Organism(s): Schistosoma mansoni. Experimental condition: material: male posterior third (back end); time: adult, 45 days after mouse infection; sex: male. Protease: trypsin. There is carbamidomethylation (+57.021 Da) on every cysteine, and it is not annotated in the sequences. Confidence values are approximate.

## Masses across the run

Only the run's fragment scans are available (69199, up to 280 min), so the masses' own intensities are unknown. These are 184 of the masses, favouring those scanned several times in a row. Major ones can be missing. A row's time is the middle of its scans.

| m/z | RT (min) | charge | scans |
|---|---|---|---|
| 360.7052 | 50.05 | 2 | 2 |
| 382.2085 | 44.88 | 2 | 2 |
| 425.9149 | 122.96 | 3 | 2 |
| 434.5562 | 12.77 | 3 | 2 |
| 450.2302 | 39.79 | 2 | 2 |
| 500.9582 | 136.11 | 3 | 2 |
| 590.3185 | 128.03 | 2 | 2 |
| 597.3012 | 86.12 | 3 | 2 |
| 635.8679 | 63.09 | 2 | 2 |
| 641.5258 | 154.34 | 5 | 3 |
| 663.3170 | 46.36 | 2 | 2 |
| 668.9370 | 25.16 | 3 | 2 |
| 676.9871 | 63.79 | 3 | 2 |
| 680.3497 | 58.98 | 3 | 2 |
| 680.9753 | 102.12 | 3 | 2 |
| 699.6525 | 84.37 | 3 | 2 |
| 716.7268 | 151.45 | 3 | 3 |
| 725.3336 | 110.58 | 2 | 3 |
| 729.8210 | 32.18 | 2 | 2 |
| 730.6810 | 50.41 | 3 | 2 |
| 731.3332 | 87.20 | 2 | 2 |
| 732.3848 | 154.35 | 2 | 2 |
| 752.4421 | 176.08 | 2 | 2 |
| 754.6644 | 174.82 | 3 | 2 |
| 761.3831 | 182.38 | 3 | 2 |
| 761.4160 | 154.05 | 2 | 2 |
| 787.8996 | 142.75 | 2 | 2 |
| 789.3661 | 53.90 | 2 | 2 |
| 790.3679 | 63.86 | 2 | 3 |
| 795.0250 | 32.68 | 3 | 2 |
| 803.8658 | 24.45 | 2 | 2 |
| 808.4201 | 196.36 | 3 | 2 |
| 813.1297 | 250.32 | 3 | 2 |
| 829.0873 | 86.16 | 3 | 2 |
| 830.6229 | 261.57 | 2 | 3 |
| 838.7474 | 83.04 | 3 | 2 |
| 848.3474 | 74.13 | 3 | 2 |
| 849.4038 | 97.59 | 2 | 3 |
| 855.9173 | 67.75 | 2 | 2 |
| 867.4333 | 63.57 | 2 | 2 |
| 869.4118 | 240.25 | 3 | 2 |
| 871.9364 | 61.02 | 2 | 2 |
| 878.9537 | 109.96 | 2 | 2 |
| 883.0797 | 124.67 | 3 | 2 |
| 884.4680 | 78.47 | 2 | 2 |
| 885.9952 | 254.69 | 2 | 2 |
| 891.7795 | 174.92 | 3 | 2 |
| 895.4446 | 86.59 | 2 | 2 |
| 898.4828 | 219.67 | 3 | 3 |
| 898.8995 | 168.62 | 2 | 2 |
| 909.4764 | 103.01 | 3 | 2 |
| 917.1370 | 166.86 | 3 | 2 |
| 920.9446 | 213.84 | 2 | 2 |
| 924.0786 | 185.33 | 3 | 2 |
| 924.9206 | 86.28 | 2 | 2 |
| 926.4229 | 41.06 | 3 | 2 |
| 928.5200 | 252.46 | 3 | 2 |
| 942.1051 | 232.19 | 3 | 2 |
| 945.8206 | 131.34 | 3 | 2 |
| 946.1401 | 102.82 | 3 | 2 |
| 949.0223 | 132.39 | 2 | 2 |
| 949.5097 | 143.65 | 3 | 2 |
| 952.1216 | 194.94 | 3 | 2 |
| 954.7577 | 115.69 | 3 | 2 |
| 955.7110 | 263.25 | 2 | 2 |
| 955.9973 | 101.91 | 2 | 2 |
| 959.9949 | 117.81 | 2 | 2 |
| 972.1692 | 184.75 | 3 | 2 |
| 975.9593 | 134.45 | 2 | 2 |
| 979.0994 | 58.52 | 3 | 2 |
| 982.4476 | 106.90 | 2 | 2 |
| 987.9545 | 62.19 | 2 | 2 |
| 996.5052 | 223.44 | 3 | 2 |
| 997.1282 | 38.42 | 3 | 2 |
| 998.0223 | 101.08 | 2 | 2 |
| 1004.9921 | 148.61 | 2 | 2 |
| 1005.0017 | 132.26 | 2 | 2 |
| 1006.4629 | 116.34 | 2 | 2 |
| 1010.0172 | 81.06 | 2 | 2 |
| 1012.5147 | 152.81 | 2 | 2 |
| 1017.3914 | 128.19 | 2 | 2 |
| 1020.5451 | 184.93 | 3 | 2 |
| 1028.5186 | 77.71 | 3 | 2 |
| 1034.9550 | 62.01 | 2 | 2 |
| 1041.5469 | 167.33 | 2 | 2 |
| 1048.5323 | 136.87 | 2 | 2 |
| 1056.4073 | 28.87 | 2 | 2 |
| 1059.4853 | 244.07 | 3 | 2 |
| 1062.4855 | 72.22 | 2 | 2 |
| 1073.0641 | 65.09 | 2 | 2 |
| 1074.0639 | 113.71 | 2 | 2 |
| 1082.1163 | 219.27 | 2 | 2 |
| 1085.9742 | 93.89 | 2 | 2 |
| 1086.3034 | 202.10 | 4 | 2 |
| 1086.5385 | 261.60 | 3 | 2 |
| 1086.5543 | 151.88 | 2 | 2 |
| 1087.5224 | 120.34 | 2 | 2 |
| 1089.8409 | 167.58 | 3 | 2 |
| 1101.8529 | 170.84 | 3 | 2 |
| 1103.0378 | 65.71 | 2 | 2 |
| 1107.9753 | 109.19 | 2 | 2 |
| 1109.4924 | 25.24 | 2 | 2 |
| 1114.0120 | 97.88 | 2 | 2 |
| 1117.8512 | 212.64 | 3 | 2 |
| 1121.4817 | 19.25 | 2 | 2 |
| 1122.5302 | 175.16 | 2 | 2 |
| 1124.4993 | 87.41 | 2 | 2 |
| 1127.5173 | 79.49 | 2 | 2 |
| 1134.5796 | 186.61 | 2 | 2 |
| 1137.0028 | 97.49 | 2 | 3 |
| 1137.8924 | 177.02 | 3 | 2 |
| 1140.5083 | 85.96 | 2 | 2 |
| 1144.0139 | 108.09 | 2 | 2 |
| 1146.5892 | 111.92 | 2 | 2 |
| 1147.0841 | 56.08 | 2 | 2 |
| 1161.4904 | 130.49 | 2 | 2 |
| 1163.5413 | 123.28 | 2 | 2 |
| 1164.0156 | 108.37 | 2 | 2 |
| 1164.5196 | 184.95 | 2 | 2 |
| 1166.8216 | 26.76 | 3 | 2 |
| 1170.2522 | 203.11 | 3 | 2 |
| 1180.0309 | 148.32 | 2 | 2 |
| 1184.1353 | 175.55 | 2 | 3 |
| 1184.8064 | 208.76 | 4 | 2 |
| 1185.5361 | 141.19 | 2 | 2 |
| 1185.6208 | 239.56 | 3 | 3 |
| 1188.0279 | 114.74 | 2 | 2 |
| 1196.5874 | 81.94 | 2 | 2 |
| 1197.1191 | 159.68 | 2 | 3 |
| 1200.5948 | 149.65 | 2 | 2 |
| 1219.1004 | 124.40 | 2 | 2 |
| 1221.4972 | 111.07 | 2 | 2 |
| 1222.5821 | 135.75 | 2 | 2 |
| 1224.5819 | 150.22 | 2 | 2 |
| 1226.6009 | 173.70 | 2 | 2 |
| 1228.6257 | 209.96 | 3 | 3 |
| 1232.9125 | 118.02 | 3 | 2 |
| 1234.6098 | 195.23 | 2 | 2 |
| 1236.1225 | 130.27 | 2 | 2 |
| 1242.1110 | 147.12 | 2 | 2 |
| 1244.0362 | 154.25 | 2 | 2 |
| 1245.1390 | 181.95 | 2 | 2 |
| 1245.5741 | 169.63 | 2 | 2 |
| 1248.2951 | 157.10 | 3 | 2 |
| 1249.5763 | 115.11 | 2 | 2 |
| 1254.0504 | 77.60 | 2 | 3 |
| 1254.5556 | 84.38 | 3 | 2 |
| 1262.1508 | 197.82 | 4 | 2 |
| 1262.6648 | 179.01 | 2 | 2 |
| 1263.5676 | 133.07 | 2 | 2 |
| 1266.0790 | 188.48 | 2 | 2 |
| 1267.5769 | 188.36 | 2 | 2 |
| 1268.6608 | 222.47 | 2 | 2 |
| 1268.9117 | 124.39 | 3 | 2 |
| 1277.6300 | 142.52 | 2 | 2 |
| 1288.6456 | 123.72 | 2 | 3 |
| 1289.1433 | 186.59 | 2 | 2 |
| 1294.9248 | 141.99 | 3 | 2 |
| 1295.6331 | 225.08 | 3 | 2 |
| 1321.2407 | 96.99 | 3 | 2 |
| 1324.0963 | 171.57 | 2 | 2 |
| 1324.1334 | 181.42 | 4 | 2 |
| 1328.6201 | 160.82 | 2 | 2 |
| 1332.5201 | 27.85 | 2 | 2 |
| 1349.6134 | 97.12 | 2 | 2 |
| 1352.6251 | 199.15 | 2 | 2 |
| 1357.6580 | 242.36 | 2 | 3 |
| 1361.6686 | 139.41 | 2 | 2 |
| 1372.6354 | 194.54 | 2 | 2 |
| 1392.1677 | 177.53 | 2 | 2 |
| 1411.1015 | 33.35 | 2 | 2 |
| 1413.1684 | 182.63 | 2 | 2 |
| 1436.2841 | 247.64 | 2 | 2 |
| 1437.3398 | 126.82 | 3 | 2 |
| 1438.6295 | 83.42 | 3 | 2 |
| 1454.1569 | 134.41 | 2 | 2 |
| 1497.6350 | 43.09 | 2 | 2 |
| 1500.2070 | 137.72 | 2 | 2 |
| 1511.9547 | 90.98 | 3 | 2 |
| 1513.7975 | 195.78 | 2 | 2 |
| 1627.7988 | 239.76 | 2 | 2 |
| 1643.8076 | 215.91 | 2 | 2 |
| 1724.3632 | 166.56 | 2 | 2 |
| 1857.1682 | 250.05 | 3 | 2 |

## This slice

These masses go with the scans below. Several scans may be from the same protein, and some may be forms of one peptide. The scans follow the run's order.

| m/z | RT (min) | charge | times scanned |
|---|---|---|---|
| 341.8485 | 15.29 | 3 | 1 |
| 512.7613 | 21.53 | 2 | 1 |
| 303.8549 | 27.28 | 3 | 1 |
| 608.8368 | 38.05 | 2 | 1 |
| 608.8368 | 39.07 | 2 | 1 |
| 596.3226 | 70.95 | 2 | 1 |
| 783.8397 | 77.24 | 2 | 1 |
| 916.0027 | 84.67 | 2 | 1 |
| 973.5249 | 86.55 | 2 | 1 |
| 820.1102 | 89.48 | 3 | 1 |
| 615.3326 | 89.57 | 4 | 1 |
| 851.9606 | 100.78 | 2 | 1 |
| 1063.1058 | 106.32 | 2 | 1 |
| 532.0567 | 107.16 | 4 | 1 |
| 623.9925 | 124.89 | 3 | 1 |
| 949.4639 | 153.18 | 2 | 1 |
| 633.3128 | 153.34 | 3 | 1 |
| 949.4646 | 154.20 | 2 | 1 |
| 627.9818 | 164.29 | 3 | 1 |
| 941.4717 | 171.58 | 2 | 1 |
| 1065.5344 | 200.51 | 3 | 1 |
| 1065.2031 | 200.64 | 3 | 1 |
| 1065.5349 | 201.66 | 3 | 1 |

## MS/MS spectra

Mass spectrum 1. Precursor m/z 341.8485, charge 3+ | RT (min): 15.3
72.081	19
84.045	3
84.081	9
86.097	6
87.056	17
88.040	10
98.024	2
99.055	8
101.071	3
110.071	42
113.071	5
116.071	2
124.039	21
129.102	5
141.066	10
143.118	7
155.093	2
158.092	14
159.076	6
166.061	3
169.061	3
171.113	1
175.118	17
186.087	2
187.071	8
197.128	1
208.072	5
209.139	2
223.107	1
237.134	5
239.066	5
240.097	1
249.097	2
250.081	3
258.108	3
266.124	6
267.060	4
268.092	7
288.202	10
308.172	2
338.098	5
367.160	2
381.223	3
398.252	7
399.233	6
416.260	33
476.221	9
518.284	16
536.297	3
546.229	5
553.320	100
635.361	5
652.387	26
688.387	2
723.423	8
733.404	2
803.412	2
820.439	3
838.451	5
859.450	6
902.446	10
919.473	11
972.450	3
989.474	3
Peak labels:
175.118  y1
288.202  y2
416.260  y3
553.320  y4
652.387  y5
723.423  y6
838.451  y7
186.087  b2
398.252  y3-H2O
399.233  y3-NH3
536.297  y4-NH3
635.361  y5-NH3
820.439  y7-H2O
169.061  b2-NH3
87.056  a1
158.092  a2
143.118  internal AV-CO
159.076  internal AD-CO
171.113  internal AV
187.071  internal AD
209.139  internal VH-CO
237.134  internal VH
258.108  internal ADA
266.124  internal HQ
308.172  internal AVH
72.081  Imm-V
84.045  Imm-Q-NH3
86.097  Imm-L/I
88.040  Imm-D
101.071  Imm-Q
110.071  Imm-H
Peptide: NADAVHQIR
Match confidence: high, 99%

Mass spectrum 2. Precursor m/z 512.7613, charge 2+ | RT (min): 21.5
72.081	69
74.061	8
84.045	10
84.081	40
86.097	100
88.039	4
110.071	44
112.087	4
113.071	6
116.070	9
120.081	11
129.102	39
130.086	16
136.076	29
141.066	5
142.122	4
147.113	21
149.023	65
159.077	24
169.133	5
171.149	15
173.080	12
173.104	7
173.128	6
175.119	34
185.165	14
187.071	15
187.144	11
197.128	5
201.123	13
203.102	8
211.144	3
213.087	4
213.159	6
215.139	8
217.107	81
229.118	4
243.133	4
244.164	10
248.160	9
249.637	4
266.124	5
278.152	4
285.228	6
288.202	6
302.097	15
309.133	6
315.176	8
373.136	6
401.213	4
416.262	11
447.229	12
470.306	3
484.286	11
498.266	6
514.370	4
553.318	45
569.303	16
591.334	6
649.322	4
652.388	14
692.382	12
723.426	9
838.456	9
Compared with scan 1, the neutral mass is about 0.98 Da heavier. Recurring here: that scan's y1, y2, y3, y4, y5, y6 and y7. Shifted by that mass: that scan's b2 to 187.071.
Peak labels:
175.119  y1
288.202  y2
416.262  y3
553.318  y4
652.388  y5
723.426  y6
838.456  y7
187.071  b2
302.097  b3
373.136  b4
88.039  a1
159.077  a2
266.124  internal HQ
72.081  Imm-V
84.045  Imm-Q-NH3
86.097  Imm-L/I
110.071  Imm-H
112.087  Imm-R-NH3
Peptide: N(deam)ADAVHQIR
Match confidence: high, 98%

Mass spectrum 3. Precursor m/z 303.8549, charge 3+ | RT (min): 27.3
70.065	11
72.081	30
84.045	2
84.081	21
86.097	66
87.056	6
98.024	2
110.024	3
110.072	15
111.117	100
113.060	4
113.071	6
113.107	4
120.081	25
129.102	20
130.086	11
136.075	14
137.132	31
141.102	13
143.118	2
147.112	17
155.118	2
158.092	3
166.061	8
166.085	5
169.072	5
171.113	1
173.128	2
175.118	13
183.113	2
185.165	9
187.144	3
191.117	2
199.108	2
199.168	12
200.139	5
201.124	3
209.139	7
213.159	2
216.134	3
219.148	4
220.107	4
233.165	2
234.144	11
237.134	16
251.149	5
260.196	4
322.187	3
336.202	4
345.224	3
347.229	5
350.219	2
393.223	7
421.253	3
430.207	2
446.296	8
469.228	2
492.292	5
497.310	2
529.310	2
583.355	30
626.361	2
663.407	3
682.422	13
Peak labels:
147.112  y1
234.144  y2
347.229  y3
446.296  y4
583.355  y5
682.422  y6
129.102  y1-H2O
130.086  y1-NH3
216.134  y2-H2O
87.056  a1
200.139  a2
336.202  internal VHV
350.219  internal IVH
72.081  Imm-V
84.081  Imm-K-NH3
86.097  Imm-L/I
110.072  Imm-H
Peptide: NIVHVLSK
Match confidence: high, 99%

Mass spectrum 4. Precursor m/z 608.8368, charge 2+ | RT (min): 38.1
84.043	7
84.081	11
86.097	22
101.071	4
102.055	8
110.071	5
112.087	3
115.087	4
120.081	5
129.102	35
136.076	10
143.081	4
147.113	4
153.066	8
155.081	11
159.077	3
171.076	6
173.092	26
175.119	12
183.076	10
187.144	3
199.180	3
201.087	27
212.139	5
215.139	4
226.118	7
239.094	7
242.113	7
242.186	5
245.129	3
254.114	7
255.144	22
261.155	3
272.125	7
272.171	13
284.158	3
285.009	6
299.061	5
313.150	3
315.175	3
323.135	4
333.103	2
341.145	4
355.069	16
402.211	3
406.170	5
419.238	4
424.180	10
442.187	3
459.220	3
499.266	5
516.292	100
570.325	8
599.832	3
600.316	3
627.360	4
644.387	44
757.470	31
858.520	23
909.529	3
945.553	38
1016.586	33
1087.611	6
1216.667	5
Peak labels:
175.119  y1
272.171  y2
419.238  y3
516.292  y4
644.387  y5
757.470  y6
858.520  y7
945.553  y8
1016.586  y9
201.087  b2
272.125  b3
255.144  y2-NH3
402.211  y3-NH3
499.266  y4-NH3
627.360  y5-NH3
183.076  b2-H2O
254.114  b3-H2O
341.145  b4-H2O
102.055  a1
173.092  a2
599.832  precursor-H2O^2+
1216.667  precursor
115.087  internal AA-CO
143.081  internal AA
159.077  internal AS
187.144  internal TL-CO
215.139  internal TL
242.186  internal LK
245.129  internal PF
84.081  Imm-K-NH3
86.097  Imm-L/I
112.087  Imm-R-NH3
120.081  Imm-F
Peptide: EAASTLKPFPR
Match confidence: high, 99%

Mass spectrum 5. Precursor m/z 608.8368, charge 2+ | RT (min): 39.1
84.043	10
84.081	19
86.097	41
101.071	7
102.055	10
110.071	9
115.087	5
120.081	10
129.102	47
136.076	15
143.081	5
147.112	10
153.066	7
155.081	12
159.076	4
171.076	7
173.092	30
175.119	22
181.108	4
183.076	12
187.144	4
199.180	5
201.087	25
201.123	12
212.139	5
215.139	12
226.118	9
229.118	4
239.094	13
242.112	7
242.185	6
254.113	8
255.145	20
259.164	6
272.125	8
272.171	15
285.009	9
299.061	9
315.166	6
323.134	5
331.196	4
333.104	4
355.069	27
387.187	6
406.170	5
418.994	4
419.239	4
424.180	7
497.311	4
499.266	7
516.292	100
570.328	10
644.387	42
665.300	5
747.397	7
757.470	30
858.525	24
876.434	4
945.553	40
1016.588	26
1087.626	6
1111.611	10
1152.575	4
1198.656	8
The same precursor as scan 4. The peaks in common include scan 4's y2, y3, y4, y5, y6, y7, y8 and y9.
Peak labels:
175.119  y1
272.171  y2
419.239  y3
516.292  y4
644.387  y5
757.470  y6
858.525  y7
945.553  y8
1016.588  y9
1087.626  y10
201.087  b2
272.125  b3
255.145  y2-NH3
499.266  y4-NH3
183.076  b2-H2O
254.113  b3-H2O
102.055  a1
173.092  a2
115.087  internal AA-CO
143.081  internal AA
159.076  internal AS
187.144  internal TL-CO
215.139  internal TL
242.185  internal LK
84.081  Imm-K-NH3
86.097  Imm-L/I
120.081  Imm-F
Peptide: EAASTLKPFPR
Match confidence: high, 99%

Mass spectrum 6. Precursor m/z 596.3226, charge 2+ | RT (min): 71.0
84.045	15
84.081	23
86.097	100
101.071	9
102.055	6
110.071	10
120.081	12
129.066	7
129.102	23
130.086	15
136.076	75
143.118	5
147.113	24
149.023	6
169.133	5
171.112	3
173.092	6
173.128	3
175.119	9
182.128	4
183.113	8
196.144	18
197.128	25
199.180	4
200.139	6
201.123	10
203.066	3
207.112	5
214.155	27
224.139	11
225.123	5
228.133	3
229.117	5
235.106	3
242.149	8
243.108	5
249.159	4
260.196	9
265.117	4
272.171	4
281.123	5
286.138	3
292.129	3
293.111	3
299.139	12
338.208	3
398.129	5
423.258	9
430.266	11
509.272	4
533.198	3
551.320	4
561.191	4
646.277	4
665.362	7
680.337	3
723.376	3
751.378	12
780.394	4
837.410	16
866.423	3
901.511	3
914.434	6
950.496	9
Peak labels:
147.113  y1
260.196  y2
423.258  y3
551.320  y5
665.362  y6
780.394  y7
837.410  y8
950.496  y9
242.149  b2
129.102  y1-H2O
130.086  y1-NH3
224.139  b2-H2O
225.123  b2-NH3
338.208  b3-NH3
509.272  b5-H2O
680.337  b7-H2O
751.378  b8-H2O
914.434  b9-H2O
101.071  a1
214.155  a2
129.066  internal GA
143.118  internal LG-CO
171.112  internal LG
207.112  internal AY-CO
235.106  internal AY
243.108  internal NGA
286.138  internal LGD
292.129  internal GAY
84.045  Imm-Q-NH3
84.081  Imm-K-NH3
86.097  Imm-L/I
136.076  Imm-Y
Peptide: QLLGDNGAYIK
Match confidence: high, 99%

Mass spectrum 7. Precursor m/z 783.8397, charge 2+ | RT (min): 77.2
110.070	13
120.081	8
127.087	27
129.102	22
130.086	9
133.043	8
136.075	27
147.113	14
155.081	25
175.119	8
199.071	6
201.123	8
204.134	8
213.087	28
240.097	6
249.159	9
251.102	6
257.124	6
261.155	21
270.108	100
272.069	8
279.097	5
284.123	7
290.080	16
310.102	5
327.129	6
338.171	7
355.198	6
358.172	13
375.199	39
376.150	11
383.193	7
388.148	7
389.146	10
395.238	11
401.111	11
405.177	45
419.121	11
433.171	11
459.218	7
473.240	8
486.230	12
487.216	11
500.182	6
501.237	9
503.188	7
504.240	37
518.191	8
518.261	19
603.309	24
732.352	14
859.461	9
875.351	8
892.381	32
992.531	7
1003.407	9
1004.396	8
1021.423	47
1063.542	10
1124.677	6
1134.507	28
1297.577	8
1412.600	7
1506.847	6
Peak labels:
147.113  y1
204.134  y2
261.155  y3
375.199  y4
504.240  y5
603.309  y6
732.352  y7
892.381  y8
1021.423  y9
1134.507  y10
1297.577  y11
1412.600  y12
155.081  b2
270.108  b3
433.171  b4
129.102  y1-H2O
130.086  y1-NH3
358.172  y4-NH3
486.230  y5-H2O
487.216  y5-NH3
875.351  y8-NH3
1003.407  y9-H2O
1004.396  y9-NH3
127.087  a2
405.177  a4
213.087  internal PD
251.102  internal DY-CO
272.069  internal EC-H2O
279.097  internal DY
290.080  internal EC
376.150  internal PDY
389.146  internal CEV
401.111  internal ECE-H2O
419.121  internal ECE
518.191  internal ECEV
133.043  Imm-C(cam)
136.075  Imm-Y
Peptide: GPDYLECEVENGGK
Match confidence: high, 99%

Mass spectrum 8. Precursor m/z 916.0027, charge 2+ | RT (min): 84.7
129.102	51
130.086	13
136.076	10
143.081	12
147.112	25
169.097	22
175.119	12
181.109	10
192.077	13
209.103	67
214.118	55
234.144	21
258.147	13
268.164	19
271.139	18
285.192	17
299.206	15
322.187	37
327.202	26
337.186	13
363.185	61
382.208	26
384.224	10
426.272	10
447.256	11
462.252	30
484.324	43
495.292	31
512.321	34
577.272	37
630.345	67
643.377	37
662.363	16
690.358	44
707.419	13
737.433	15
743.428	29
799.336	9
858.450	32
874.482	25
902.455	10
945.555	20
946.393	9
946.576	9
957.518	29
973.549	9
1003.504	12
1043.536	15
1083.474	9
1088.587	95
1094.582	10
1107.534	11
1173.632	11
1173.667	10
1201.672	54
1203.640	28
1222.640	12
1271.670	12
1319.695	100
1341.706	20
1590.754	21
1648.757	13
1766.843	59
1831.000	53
Peak labels:
147.112  y1
363.185  y3
462.252  y4
630.345  y6
743.428  y7
858.450  y8
957.518  y9
1094.582  y10
1222.640  y12
1319.695  y13
285.192  b3
512.321  b5
737.433  b8
874.482  b9
973.549  b10
1088.587  b11
1201.672  b12
129.102  y1-H2O
130.086  y1-NH3
258.147  y2-H2O
169.097  b2-NH3
268.164  b3-NH3
382.208  b4-NH3
495.292  b5-NH3
484.324  a5
945.555  a10
1173.667  a12
1831.000  precursor
181.109  internal AH-CO
209.103  internal AH
214.118  internal VN
271.139  internal GVN
327.202  internal VNL
384.224  internal GVNL
577.272  internal PGAHVD
Peptide: KGVNLPGAHVDLPAVSEK
Match confidence: high, 99%

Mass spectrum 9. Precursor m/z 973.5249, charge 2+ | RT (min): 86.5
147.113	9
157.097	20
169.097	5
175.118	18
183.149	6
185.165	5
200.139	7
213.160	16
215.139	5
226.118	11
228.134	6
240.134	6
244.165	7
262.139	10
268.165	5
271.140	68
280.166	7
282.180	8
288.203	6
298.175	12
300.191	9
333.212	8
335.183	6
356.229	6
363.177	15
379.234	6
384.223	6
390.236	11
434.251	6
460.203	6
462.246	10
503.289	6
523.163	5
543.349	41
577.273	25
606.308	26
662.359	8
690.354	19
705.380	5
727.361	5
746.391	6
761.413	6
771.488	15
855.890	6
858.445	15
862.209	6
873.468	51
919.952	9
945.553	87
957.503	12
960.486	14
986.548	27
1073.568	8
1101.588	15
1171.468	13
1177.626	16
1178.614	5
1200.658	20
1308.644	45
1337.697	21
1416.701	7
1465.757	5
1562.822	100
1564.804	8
Peak labels:
147.113  y1
262.139  y2
390.236  y3
606.308  y5
705.380  y6
873.468  y8
986.548  y9
1101.588  y10
1200.658  y11
1337.697  y12
1465.757  y14
1562.822  y15
157.097  b2
271.140  b3
384.223  b4
746.391  b8
960.486  b10
1073.568  b11
662.359  b14-NH3^2+
356.229  a4
169.097  internal PA
200.139  internal NL-CO
226.118  internal PGA
228.134  internal NL
268.165  internal LPG
282.180  internal LPA
363.177  internal PGAH
460.203  internal SEKD
462.246  internal PGAHV
577.273  internal PGAHVD
Peptide: GVNLPGAHVDLPAVSEKDK
Match confidence: high, 99%

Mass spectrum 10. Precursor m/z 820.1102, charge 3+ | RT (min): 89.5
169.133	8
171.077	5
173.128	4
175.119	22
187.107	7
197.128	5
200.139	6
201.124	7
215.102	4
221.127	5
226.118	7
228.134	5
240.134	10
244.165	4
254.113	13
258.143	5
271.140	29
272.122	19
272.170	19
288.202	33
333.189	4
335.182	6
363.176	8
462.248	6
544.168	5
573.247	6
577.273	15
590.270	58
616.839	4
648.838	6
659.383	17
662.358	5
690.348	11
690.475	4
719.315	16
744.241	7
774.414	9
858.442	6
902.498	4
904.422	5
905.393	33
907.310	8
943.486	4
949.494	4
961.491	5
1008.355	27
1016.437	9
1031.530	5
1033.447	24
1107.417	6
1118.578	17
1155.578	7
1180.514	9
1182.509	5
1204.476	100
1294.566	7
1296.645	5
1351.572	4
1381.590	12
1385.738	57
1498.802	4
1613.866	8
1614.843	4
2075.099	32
Compared with scan 9, this peptide measures about 512.27 Da heavier. Shared peaks include scan 9's b3. Moved by the same mass: scan 9's y1 to 659.383 (y5 here), y2 to 774.414 (y6 here), y3 to 902.498 (y7 here), y5 to 1118.578 (y9 here), y8 to 1385.738 (y12 here).
Peak labels:
175.119  y1
288.202  y2
659.383  y5
774.414  y6
902.498  y7
1031.530  y8
1118.578  y9
1385.738  y12
1498.802  y13
1613.866  y14
2075.099  y19
271.140  b3
254.113  b3-NH3
662.358  b14-NH3^2+
226.118  internal PGA
363.176  internal PGAH
462.248  internal PGAHV
577.273  internal PGAHVD
Peptide: GVNLPGAHVDLPAVSEKDKQDLR
Match confidence: high, 99%
Further peaks fit a co-eluting peptide: GTVSNFQWEPCGTR, 2+, precursor 819.87. Ions: b3 258.143, y3 333.189, y5 590.270, y6 719.315, y7 905.393, y8 1033.447, y9 1180.514, y10 1294.566, y11 1381.590

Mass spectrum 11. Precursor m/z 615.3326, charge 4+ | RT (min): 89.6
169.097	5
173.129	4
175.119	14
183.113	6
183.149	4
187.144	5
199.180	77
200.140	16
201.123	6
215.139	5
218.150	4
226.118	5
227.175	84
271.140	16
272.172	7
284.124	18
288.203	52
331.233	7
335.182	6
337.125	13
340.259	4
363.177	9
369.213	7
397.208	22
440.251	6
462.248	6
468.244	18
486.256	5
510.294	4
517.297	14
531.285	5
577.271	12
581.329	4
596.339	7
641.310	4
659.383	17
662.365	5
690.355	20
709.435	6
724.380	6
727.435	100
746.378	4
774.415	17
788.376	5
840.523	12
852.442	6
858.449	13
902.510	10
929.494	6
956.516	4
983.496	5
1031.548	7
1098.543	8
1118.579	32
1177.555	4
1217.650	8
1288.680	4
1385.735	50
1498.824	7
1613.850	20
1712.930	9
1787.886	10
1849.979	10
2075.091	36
The same neutral mass as scan 10, at another charge and at about the same time. The peaks in common include scan 10's y6, y7, y8, y9, y12, y13, y14 and y19.
Peak labels:
175.119  y1
288.203  y2
531.285  y4
659.383  y5
774.415  y6
902.510  y7
1031.548  y8
1118.579  y9
1217.650  y10
1288.680  y11
1385.735  y12
1498.824  y13
1613.850  y14
1712.930  y15
1849.979  y16
2075.091  y19
271.140  b3
724.380  b21^3+
226.118  internal PGA
363.177  internal PGAH
397.208  internal DLPA
462.248  internal PGAHV
577.271  internal PGAHVD
Peptide: GVNLPGAHVDLPAVSEKDKQDLR
Match confidence: high, 99%

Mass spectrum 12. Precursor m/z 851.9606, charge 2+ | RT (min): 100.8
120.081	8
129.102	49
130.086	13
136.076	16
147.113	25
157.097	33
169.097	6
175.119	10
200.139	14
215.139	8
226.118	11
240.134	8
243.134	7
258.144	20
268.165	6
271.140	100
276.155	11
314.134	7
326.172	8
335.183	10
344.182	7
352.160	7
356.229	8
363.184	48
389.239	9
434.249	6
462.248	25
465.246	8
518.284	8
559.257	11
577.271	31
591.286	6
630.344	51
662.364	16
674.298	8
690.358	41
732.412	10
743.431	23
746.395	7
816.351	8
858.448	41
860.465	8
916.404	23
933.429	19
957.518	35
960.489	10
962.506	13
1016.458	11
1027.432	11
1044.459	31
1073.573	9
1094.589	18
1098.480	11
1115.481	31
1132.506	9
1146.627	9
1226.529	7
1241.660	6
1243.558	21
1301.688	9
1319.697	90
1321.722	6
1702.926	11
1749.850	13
Compared with scan 8, this peptide measures about 128.08 Da lighter. Recurring here: that scan's y3, y4, y6, y7, y8, y9, y10 and y13. Moved by the same mass: that scan's b9 to 746.395 (b8 here), b11 to 960.489 (b10 here), b12 to 1073.573 (b11 here).
Peak labels:
147.113  y1
276.155  y2
363.184  y3
462.248  y4
630.344  y6
743.431  y7
858.448  y8
957.518  y9
1094.589  y10
1319.697  y13
157.097  b2
271.140  b3
746.395  b8
960.489  b10
1073.573  b11
1241.660  b13
130.086  y1-NH3
258.144  y2-H2O
1301.688  y13-H2O
662.364  b14-NH3^2+
129.102  a2
169.097  internal PA
226.118  internal PGA
268.165  internal LPG
326.172  internal DLP
352.160  internal HVD
465.246  internal HVDL
577.271  internal PGAHVD
Peptide: GVNLPGAHVDLPAVSEK
Match confidence: high, 99%

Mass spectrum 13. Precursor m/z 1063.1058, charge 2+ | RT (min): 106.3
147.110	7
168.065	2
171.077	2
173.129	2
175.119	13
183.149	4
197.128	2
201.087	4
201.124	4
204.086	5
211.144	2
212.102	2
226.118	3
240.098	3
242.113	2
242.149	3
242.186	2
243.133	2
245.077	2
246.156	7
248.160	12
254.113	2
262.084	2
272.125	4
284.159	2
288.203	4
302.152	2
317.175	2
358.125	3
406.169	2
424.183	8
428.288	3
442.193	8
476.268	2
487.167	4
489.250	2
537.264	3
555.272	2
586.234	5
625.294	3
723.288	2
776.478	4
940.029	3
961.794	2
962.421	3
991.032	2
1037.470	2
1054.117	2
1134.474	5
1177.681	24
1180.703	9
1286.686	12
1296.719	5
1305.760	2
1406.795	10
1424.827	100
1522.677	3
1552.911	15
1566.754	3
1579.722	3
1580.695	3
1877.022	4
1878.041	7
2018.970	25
Compared with scan 4, this peptide measures about 908.54 Da heavier. The peaks in common include scan 4's b2 and b3. Moved by the same mass: scan 4's y2 to 1180.703 (y11 here), y4 to 1424.827 (y13 here), y5 to 1552.911 (y14 here).
Peak labels:
147.110  y1
248.160  y2
476.268  y4
1180.703  y11
1424.827  y13
1552.911  y14
201.087  b2
272.125  b3
1878.041  b18
1406.795  y13-H2O
254.113  b3-H2O
442.193  b5-H2O
555.272  b6-H2O
183.149  internal PI-CO
211.144  internal PI
242.149  internal GIA
242.186  internal LK
Peptide: EAASTLKPFPRPIGIALDTK
Match confidence: fairly high, 90%

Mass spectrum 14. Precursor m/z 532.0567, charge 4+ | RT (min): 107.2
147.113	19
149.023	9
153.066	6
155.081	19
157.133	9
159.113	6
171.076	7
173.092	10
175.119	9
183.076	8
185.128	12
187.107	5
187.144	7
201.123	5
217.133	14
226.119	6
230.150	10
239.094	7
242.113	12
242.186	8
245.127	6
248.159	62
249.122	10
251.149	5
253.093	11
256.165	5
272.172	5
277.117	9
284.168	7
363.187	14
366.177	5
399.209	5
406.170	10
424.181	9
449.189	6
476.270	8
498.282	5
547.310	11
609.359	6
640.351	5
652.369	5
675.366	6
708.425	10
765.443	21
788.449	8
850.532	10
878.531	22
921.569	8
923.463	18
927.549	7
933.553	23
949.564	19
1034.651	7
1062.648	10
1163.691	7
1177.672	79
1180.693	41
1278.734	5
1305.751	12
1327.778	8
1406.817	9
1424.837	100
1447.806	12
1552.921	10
Same neutral mass as scan 13, at another charge. The peaks in common include that scan's y1, y2, y4, y11, y13 and y14.
Peak labels:
147.113  y1
248.159  y2
363.187  y3
476.270  y4
547.310  y5
927.549  y9
1180.693  y11
1327.778  y12
1424.837  y13
1552.921  y14
230.150  y2-H2O
1163.691  y11-NH3
1406.817  y13-H2O
183.076  b2-H2O
1447.806  b14-H2O
173.092  a2
498.282  internal PFPR
Peptide: EAASTLKPFPRPIGIALDTK
Match confidence: high, 99%

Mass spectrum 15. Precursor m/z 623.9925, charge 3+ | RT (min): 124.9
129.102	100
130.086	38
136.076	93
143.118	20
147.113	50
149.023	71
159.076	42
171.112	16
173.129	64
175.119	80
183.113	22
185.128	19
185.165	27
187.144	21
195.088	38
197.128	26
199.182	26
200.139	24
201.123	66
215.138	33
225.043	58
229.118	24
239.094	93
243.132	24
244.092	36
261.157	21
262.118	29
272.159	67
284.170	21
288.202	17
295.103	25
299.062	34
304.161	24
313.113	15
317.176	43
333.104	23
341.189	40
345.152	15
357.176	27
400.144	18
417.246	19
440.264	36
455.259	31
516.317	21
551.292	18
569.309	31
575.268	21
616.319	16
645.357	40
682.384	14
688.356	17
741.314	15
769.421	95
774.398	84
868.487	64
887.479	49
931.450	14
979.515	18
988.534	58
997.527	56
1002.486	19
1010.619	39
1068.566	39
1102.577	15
Peak labels:
147.113  y1
284.170  y2
341.189  y3
440.264  y4
569.309  y5
682.384  y6
769.421  y7
868.487  y8
997.527  y9
1068.566  y10
159.076  b2
272.159  b3
1002.486  b11
129.102  y1-H2O
130.086  y1-NH3
551.292  y5-H2O
979.515  y9-H2O
Peptide: TGLIN(deam)GSGTAEVSLEVGHK
Match confidence: medium, 65%
Alternative assignments: TGLINGSGTAEVSLEVGHK picked at isotope +1 (very low, 25%)
Deamidation and a 13C precursor both add about 1 Da.

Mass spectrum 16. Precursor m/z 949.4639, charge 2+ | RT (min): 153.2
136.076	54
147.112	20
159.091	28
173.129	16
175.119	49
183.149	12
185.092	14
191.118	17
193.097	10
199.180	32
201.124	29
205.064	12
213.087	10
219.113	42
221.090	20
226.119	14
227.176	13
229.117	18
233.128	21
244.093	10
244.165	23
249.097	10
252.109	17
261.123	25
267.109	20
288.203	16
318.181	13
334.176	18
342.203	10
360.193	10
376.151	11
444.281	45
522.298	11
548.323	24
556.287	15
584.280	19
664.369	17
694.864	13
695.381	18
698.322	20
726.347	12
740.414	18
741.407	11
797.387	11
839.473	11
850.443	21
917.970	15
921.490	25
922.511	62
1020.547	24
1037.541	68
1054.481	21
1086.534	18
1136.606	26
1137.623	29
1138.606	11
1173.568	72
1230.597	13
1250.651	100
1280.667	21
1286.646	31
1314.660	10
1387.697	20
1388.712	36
Peak labels:
175.119  y1
288.203  y2
522.298  y4
740.414  y6
839.473  y7
1314.660  y11
726.347  y12^2+
219.113  b2
318.181  b3
584.280  b5
698.322  b6
797.387  b7
922.511  y8-CH4SO
1037.541  y9-CH4SO
1136.606  y10-CH4SO
1250.651  y11-CH4SO
191.118  a2
556.287  a5
Peptide: FAVEHNVDM(ox)VFASFIR
Match confidence: high, 99%

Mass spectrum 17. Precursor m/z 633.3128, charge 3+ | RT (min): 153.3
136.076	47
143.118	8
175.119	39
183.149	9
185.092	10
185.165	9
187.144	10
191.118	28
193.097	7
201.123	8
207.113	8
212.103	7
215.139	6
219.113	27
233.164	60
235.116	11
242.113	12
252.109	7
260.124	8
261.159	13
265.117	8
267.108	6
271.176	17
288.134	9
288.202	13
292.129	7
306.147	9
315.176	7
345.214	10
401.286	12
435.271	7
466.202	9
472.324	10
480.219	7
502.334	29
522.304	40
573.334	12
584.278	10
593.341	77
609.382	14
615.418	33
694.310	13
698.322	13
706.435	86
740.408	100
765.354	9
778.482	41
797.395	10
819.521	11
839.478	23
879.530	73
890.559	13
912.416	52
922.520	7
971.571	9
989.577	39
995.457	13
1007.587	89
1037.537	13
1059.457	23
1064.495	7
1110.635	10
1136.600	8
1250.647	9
Same neutral mass as scan 16, in a different charge state and at about the same time. Shared peaks include scan 16's b5, b6, b7, y1, y2, y4, y6 and y7.
Peak labels:
175.119  y1
288.202  y2
435.271  y3
522.304  y4
593.341  y5
740.408  y6
839.478  y7
219.113  b2
584.278  b5
698.322  b6
797.395  b7
912.416  b8
1059.457  b9
271.176  y2-NH3
922.520  y8-CH4SO
1037.537  y9-CH4SO
1250.647  y11-CH4SO
995.457  b9-CH4SO
191.118  a2
288.134  internal FAS-H2O
306.147  internal FAS
466.202  internal HNVD
480.219  internal VEHN
Peptide: FAVEHNVDM(ox)VFASFIR
Match confidence: high, 99%
Further peaks fit a co-eluting peptide: TTGIVLDSGDGVTHTVPIYEGYALPHAILR, 5+, precursor 633.94. Ions: b3 260.124, y3 401.286, y4 472.324, y5 609.382, y6 706.435, y7 819.521, y8 890.559, y10 1110.635

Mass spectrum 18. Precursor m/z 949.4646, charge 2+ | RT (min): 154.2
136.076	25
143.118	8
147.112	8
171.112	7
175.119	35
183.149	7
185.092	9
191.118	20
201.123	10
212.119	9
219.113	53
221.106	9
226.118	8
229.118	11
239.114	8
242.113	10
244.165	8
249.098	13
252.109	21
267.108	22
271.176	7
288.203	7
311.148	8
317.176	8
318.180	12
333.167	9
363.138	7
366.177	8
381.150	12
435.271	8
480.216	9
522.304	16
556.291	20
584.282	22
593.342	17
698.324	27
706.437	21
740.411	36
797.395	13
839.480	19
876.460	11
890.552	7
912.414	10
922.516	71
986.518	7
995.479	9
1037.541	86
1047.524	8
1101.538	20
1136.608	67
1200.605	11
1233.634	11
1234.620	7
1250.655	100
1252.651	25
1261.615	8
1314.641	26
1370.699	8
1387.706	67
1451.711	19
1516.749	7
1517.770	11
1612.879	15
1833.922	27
Same precursor as scan 16. Shared peaks include scan 16's b6, b7, y1, y2, y4, y6, y7 and y11.
Peak labels:
175.119  y1
288.203  y2
435.271  y3
522.304  y4
593.342  y5
740.411  y6
839.480  y7
986.518  y8
1101.538  y9
1200.605  y10
1314.641  y11
1451.711  y12
219.113  b2
318.180  b3
584.282  b5
698.324  b6
797.395  b7
912.414  b8
271.176  y2-NH3
922.516  y8-CH4SO
1037.541  y9-CH4SO
1136.608  y10-CH4SO
1250.655  y11-CH4SO
1387.706  y12-CH4SO
1516.749  y13-CH4SO
191.118  a2
556.291  a5
366.177  internal VEH
381.150  internal EHN
480.216  internal VEHN
Peptide: FAVEHNVDM(ox)VFASFIR
Match confidence: high, 99%

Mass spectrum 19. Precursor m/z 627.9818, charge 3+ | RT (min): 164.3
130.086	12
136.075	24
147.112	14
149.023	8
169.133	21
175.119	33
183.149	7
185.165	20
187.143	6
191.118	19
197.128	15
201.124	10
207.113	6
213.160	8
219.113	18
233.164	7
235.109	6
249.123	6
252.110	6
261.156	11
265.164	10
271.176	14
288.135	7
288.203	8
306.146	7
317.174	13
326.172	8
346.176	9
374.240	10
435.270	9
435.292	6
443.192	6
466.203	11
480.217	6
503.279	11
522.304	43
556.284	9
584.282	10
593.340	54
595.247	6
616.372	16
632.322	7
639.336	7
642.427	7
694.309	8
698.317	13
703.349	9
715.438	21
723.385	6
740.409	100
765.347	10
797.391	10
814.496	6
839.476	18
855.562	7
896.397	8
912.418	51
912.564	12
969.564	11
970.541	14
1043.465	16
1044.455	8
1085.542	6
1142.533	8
Compared with scan 16, the neutral mass is about 15.99 Da lighter. The peaks in common include that scan's b5, b6, b7, y1, y2, y4, y6 and y7.
Peak labels:
175.119  y1
288.203  y2
435.270  y3
522.304  y4
593.340  y5
740.409  y6
839.476  y7
1085.542  y9
219.113  b2
584.282  b5
698.317  b6
797.391  b7
912.418  b8
1043.465  b9
1142.533  b10
271.176  y2-NH3
723.385  y6-NH3
191.118  a2
556.284  a5
207.113  internal SF-CO
235.109  internal SF
252.110  internal HN
288.135  internal FAS-H2O
306.146  internal FAS
466.203  internal HNVD
480.217  internal VEHN
Peptide: FAVEHNVDMVFASFIR
Match confidence: high, 99%

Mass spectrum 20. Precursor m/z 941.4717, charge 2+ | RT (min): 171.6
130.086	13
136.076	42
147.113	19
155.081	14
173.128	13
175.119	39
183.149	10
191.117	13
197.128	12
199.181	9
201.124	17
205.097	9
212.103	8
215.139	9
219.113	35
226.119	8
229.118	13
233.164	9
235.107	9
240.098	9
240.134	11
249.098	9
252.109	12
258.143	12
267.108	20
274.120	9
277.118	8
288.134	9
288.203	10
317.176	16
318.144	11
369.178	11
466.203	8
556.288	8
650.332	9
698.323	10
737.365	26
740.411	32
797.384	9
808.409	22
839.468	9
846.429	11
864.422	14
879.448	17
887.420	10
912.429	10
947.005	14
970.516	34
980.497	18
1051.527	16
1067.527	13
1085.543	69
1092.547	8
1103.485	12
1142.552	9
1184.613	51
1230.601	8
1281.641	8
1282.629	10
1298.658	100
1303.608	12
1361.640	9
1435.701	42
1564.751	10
Same neutral mass as scan 19, in a different charge state, but 7 min later. The peaks in common include scan 19's b6, b7, b8, y1, y2, y6, y7 and y9.
Peak labels:
175.119  y1
288.203  y2
740.411  y6
839.468  y7
970.516  y8
1085.543  y9
1184.613  y10
1298.658  y11
1435.701  y12
1564.751  y13
219.113  b2
698.323  b6
797.384  b7
912.429  b8
1067.527  y9-H2O
1281.641  y11-NH3
191.117  a2
201.124  internal VE-CO
229.118  internal VE
235.107  internal SF
249.098  internal EH-H2O
252.109  internal HN
267.108  internal EH
466.203  internal HNVD
Peptide: FAVEHNVDMVFASFIR
Match confidence: high, 99%

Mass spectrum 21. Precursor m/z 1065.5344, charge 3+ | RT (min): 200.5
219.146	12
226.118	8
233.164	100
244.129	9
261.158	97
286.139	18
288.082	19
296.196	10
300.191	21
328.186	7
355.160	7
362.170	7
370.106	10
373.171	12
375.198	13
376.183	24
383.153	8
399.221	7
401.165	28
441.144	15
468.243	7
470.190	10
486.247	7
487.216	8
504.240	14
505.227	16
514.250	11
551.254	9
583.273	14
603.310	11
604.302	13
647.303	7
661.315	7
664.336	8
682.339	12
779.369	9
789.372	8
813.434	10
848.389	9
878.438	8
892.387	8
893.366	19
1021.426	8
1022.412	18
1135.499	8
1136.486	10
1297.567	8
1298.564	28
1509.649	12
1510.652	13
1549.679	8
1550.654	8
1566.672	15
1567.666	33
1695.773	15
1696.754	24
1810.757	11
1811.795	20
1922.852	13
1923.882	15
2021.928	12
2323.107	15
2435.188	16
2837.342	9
Peak labels:
376.183  y4
505.227  y5
604.302  y6
893.366  y8
1022.412  y9
1135.499  y10
1298.564  y11
1510.652  y13
1567.666  y14
1695.773  y15
848.389  y15^2+
1810.757  y16
1923.882  y17
2435.188  y22
261.158  b2
647.303  b6
244.129  y3-NH3
487.216  y5-H2O
1550.654  y14-NH3
233.164  a2
286.139  internal DGL
288.082  internal DDG
300.191  internal SLV
328.186  internal VLD
362.170  internal FVD
Peptide: IFVDDGLLSLVVLDKGPDYLECEVEN(deam)GGK
Match confidence: fairly high, 90%

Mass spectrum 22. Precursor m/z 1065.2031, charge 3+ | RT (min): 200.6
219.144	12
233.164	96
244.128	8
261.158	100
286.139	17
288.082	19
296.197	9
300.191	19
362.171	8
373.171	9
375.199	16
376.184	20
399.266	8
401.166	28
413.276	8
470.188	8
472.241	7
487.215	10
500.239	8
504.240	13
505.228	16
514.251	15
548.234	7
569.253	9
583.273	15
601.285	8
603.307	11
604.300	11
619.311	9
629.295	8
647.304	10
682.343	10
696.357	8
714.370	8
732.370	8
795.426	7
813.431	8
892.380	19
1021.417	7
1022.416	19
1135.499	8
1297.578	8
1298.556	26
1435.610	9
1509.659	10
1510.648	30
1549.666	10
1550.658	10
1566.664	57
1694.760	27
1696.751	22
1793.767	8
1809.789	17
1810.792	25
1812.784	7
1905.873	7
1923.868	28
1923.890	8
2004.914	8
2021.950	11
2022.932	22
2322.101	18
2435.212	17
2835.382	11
Compared with scan 21, the neutral mass is about 0.99 Da lighter. The peaks in common include that scan's b2 and b6. Shifted by that mass: that scan's y4 to 375.199, y5 to 504.240, y6 to 603.307, y8 to 892.380, y9 to 1021.417.
Peak labels:
375.199  y4
504.240  y5
603.307  y6
892.380  y8
1021.417  y9
1297.578  y11
1509.659  y13
1566.664  y14
1694.760  y15
1809.789  y16
2021.950  y18
261.158  b2
647.304  b6
244.128  y3-NH3
487.215  y5-NH3
1549.666  y14-NH3
1905.873  y17-NH3
2004.914  y18-NH3
629.295  b6-H2O
233.164  a2
619.311  a6
286.139  internal DGL
288.082  internal DDG
300.191  internal SLV
362.171  internal FVD
401.166  internal DDGL
413.276  internal LSLV
1550.658  y14-NH3 isotope
1810.792  y16 isotope
Peptide: IFVDDGLLSLVVLDKGPDYLECEVENGGK
Match confidence: fairly high, 90%

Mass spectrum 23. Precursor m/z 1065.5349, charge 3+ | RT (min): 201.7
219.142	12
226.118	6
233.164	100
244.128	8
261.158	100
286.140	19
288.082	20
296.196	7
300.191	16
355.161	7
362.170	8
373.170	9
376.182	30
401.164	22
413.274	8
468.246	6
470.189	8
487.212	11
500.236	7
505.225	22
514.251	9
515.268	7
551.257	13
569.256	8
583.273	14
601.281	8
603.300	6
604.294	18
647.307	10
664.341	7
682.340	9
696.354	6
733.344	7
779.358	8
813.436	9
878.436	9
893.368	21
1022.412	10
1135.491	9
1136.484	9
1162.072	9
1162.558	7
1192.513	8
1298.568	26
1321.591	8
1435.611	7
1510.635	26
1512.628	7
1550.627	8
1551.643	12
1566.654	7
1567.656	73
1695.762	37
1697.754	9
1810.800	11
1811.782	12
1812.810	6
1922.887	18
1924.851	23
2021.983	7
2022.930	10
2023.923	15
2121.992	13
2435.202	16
Same precursor as scan 21. The peaks in common include that scan's y8, y9, y10, y11, y13, y14, y15 and y22.
Peak labels:
376.182  y4
505.225  y5
604.294  y6
733.344  y7
893.368  y8
1022.412  y9
1135.491  y10
1298.568  y11
1510.635  y13
1567.656  y14
1695.762  y15
1810.800  y16
2022.930  y18
2121.992  y19
2435.202  y22
261.158  b2
647.307  b6
244.128  y3-NH3
487.212  y5-H2O
1550.627  y14-NH3
233.164  a2
286.140  internal DGL
288.082  internal DDG
300.191  internal SLV
362.170  internal FVD
401.164  internal DDGL
413.274  internal LSLV
1551.643  y14-NH3 isotope
2023.923  y18 isotope
Peptide: IFVDDGLLSLVVLDKGPDYLECEVEN(deam)GGK
Match confidence: fairly high, 90%

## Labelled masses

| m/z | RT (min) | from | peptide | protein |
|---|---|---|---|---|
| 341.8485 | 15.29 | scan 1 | NADAVHQIR | Pyruvate kinase (A0A3Q0KH21) |
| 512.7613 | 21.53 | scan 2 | N(deam)ADAVHQIR | Pyruvate kinase (A0A3Q0KH21) |
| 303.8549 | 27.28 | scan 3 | NIVHVLSK | Pyruvate kinase (A0A3Q0KH21) |
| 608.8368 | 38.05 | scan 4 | EAASTLKPFPR | Pyruvate kinase (A0A3Q0KH21) |
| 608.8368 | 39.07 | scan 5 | EAASTLKPFPR | Pyruvate kinase (A0A3Q0KH21) |
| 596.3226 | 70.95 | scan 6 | QLLGDNGAYIK | Pyruvate kinase (A0A3Q0KH21) |
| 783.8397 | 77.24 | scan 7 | GPDYLECEVENGGK | Pyruvate kinase (A0A3Q0KH21) |
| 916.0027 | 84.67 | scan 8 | KGVNLPGAHVDLPAVSEK | Pyruvate kinase (A0A3Q0KH21) |
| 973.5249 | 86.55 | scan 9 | GVNLPGAHVDLPAVSEKDK | Pyruvate kinase (A0A3Q0KH21) |
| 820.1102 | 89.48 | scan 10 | GVNLPGAHVDLPAVSEKDKQDLR | Pyruvate kinase (A0A3Q0KH21) |
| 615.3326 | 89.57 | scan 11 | GVNLPGAHVDLPAVSEKDKQDLR | Pyruvate kinase (A0A3Q0KH21) |
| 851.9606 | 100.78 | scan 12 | GVNLPGAHVDLPAVSEK | Pyruvate kinase (A0A3Q0KH21) |
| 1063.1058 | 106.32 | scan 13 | EAASTLKPFPRPIGIALDTK | Pyruvate kinase (A0A3Q0KH21) |
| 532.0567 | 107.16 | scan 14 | EAASTLKPFPRPIGIALDTK | Pyruvate kinase (A0A3Q0KH21) |
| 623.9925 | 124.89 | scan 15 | TGLIN(deam)GSGTAEVSLEVGHK (uncertain) | Pyruvate kinase (A0A3Q0KH21) |
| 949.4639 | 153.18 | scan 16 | FAVEHNVDM(ox)VFASFIR | Pyruvate kinase (A0A3Q0KH21) |
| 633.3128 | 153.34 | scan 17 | FAVEHNVDM(ox)VFASFIR | Pyruvate kinase (A0A3Q0KH21) |
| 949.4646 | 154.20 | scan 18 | FAVEHNVDM(ox)VFASFIR | Pyruvate kinase (A0A3Q0KH21) |
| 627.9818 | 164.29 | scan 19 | FAVEHNVDMVFASFIR | Pyruvate kinase (A0A3Q0KH21) |
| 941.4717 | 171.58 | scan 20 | FAVEHNVDMVFASFIR | Pyruvate kinase (A0A3Q0KH21) |
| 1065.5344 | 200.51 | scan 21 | IFVDDGLLSLVVLDKGPDYLECEVEN(deam)GGK | Pyruvate kinase (A0A3Q0KH21) |
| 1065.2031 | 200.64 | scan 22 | IFVDDGLLSLVVLDKGPDYLECEVENGGK | Pyruvate kinase (A0A3Q0KH21) |
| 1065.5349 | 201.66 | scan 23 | IFVDDGLLSLVVLDKGPDYLECEVEN(deam)GGK | Pyruvate kinase (A0A3Q0KH21) |

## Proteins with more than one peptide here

- Scans 1, 2, 3, 4, 5, 6, 7, 8, 9, 10, 11, 12, 13, 14, 15, 16, 17, 18, 19, 20, 21, 22 and 23: 13 peptides of Pyruvate kinase (A0A3Q0KH21). These scans cover residues 108-127, 133-151, 175-182, 186-214 and 219-278 of its 561 residues.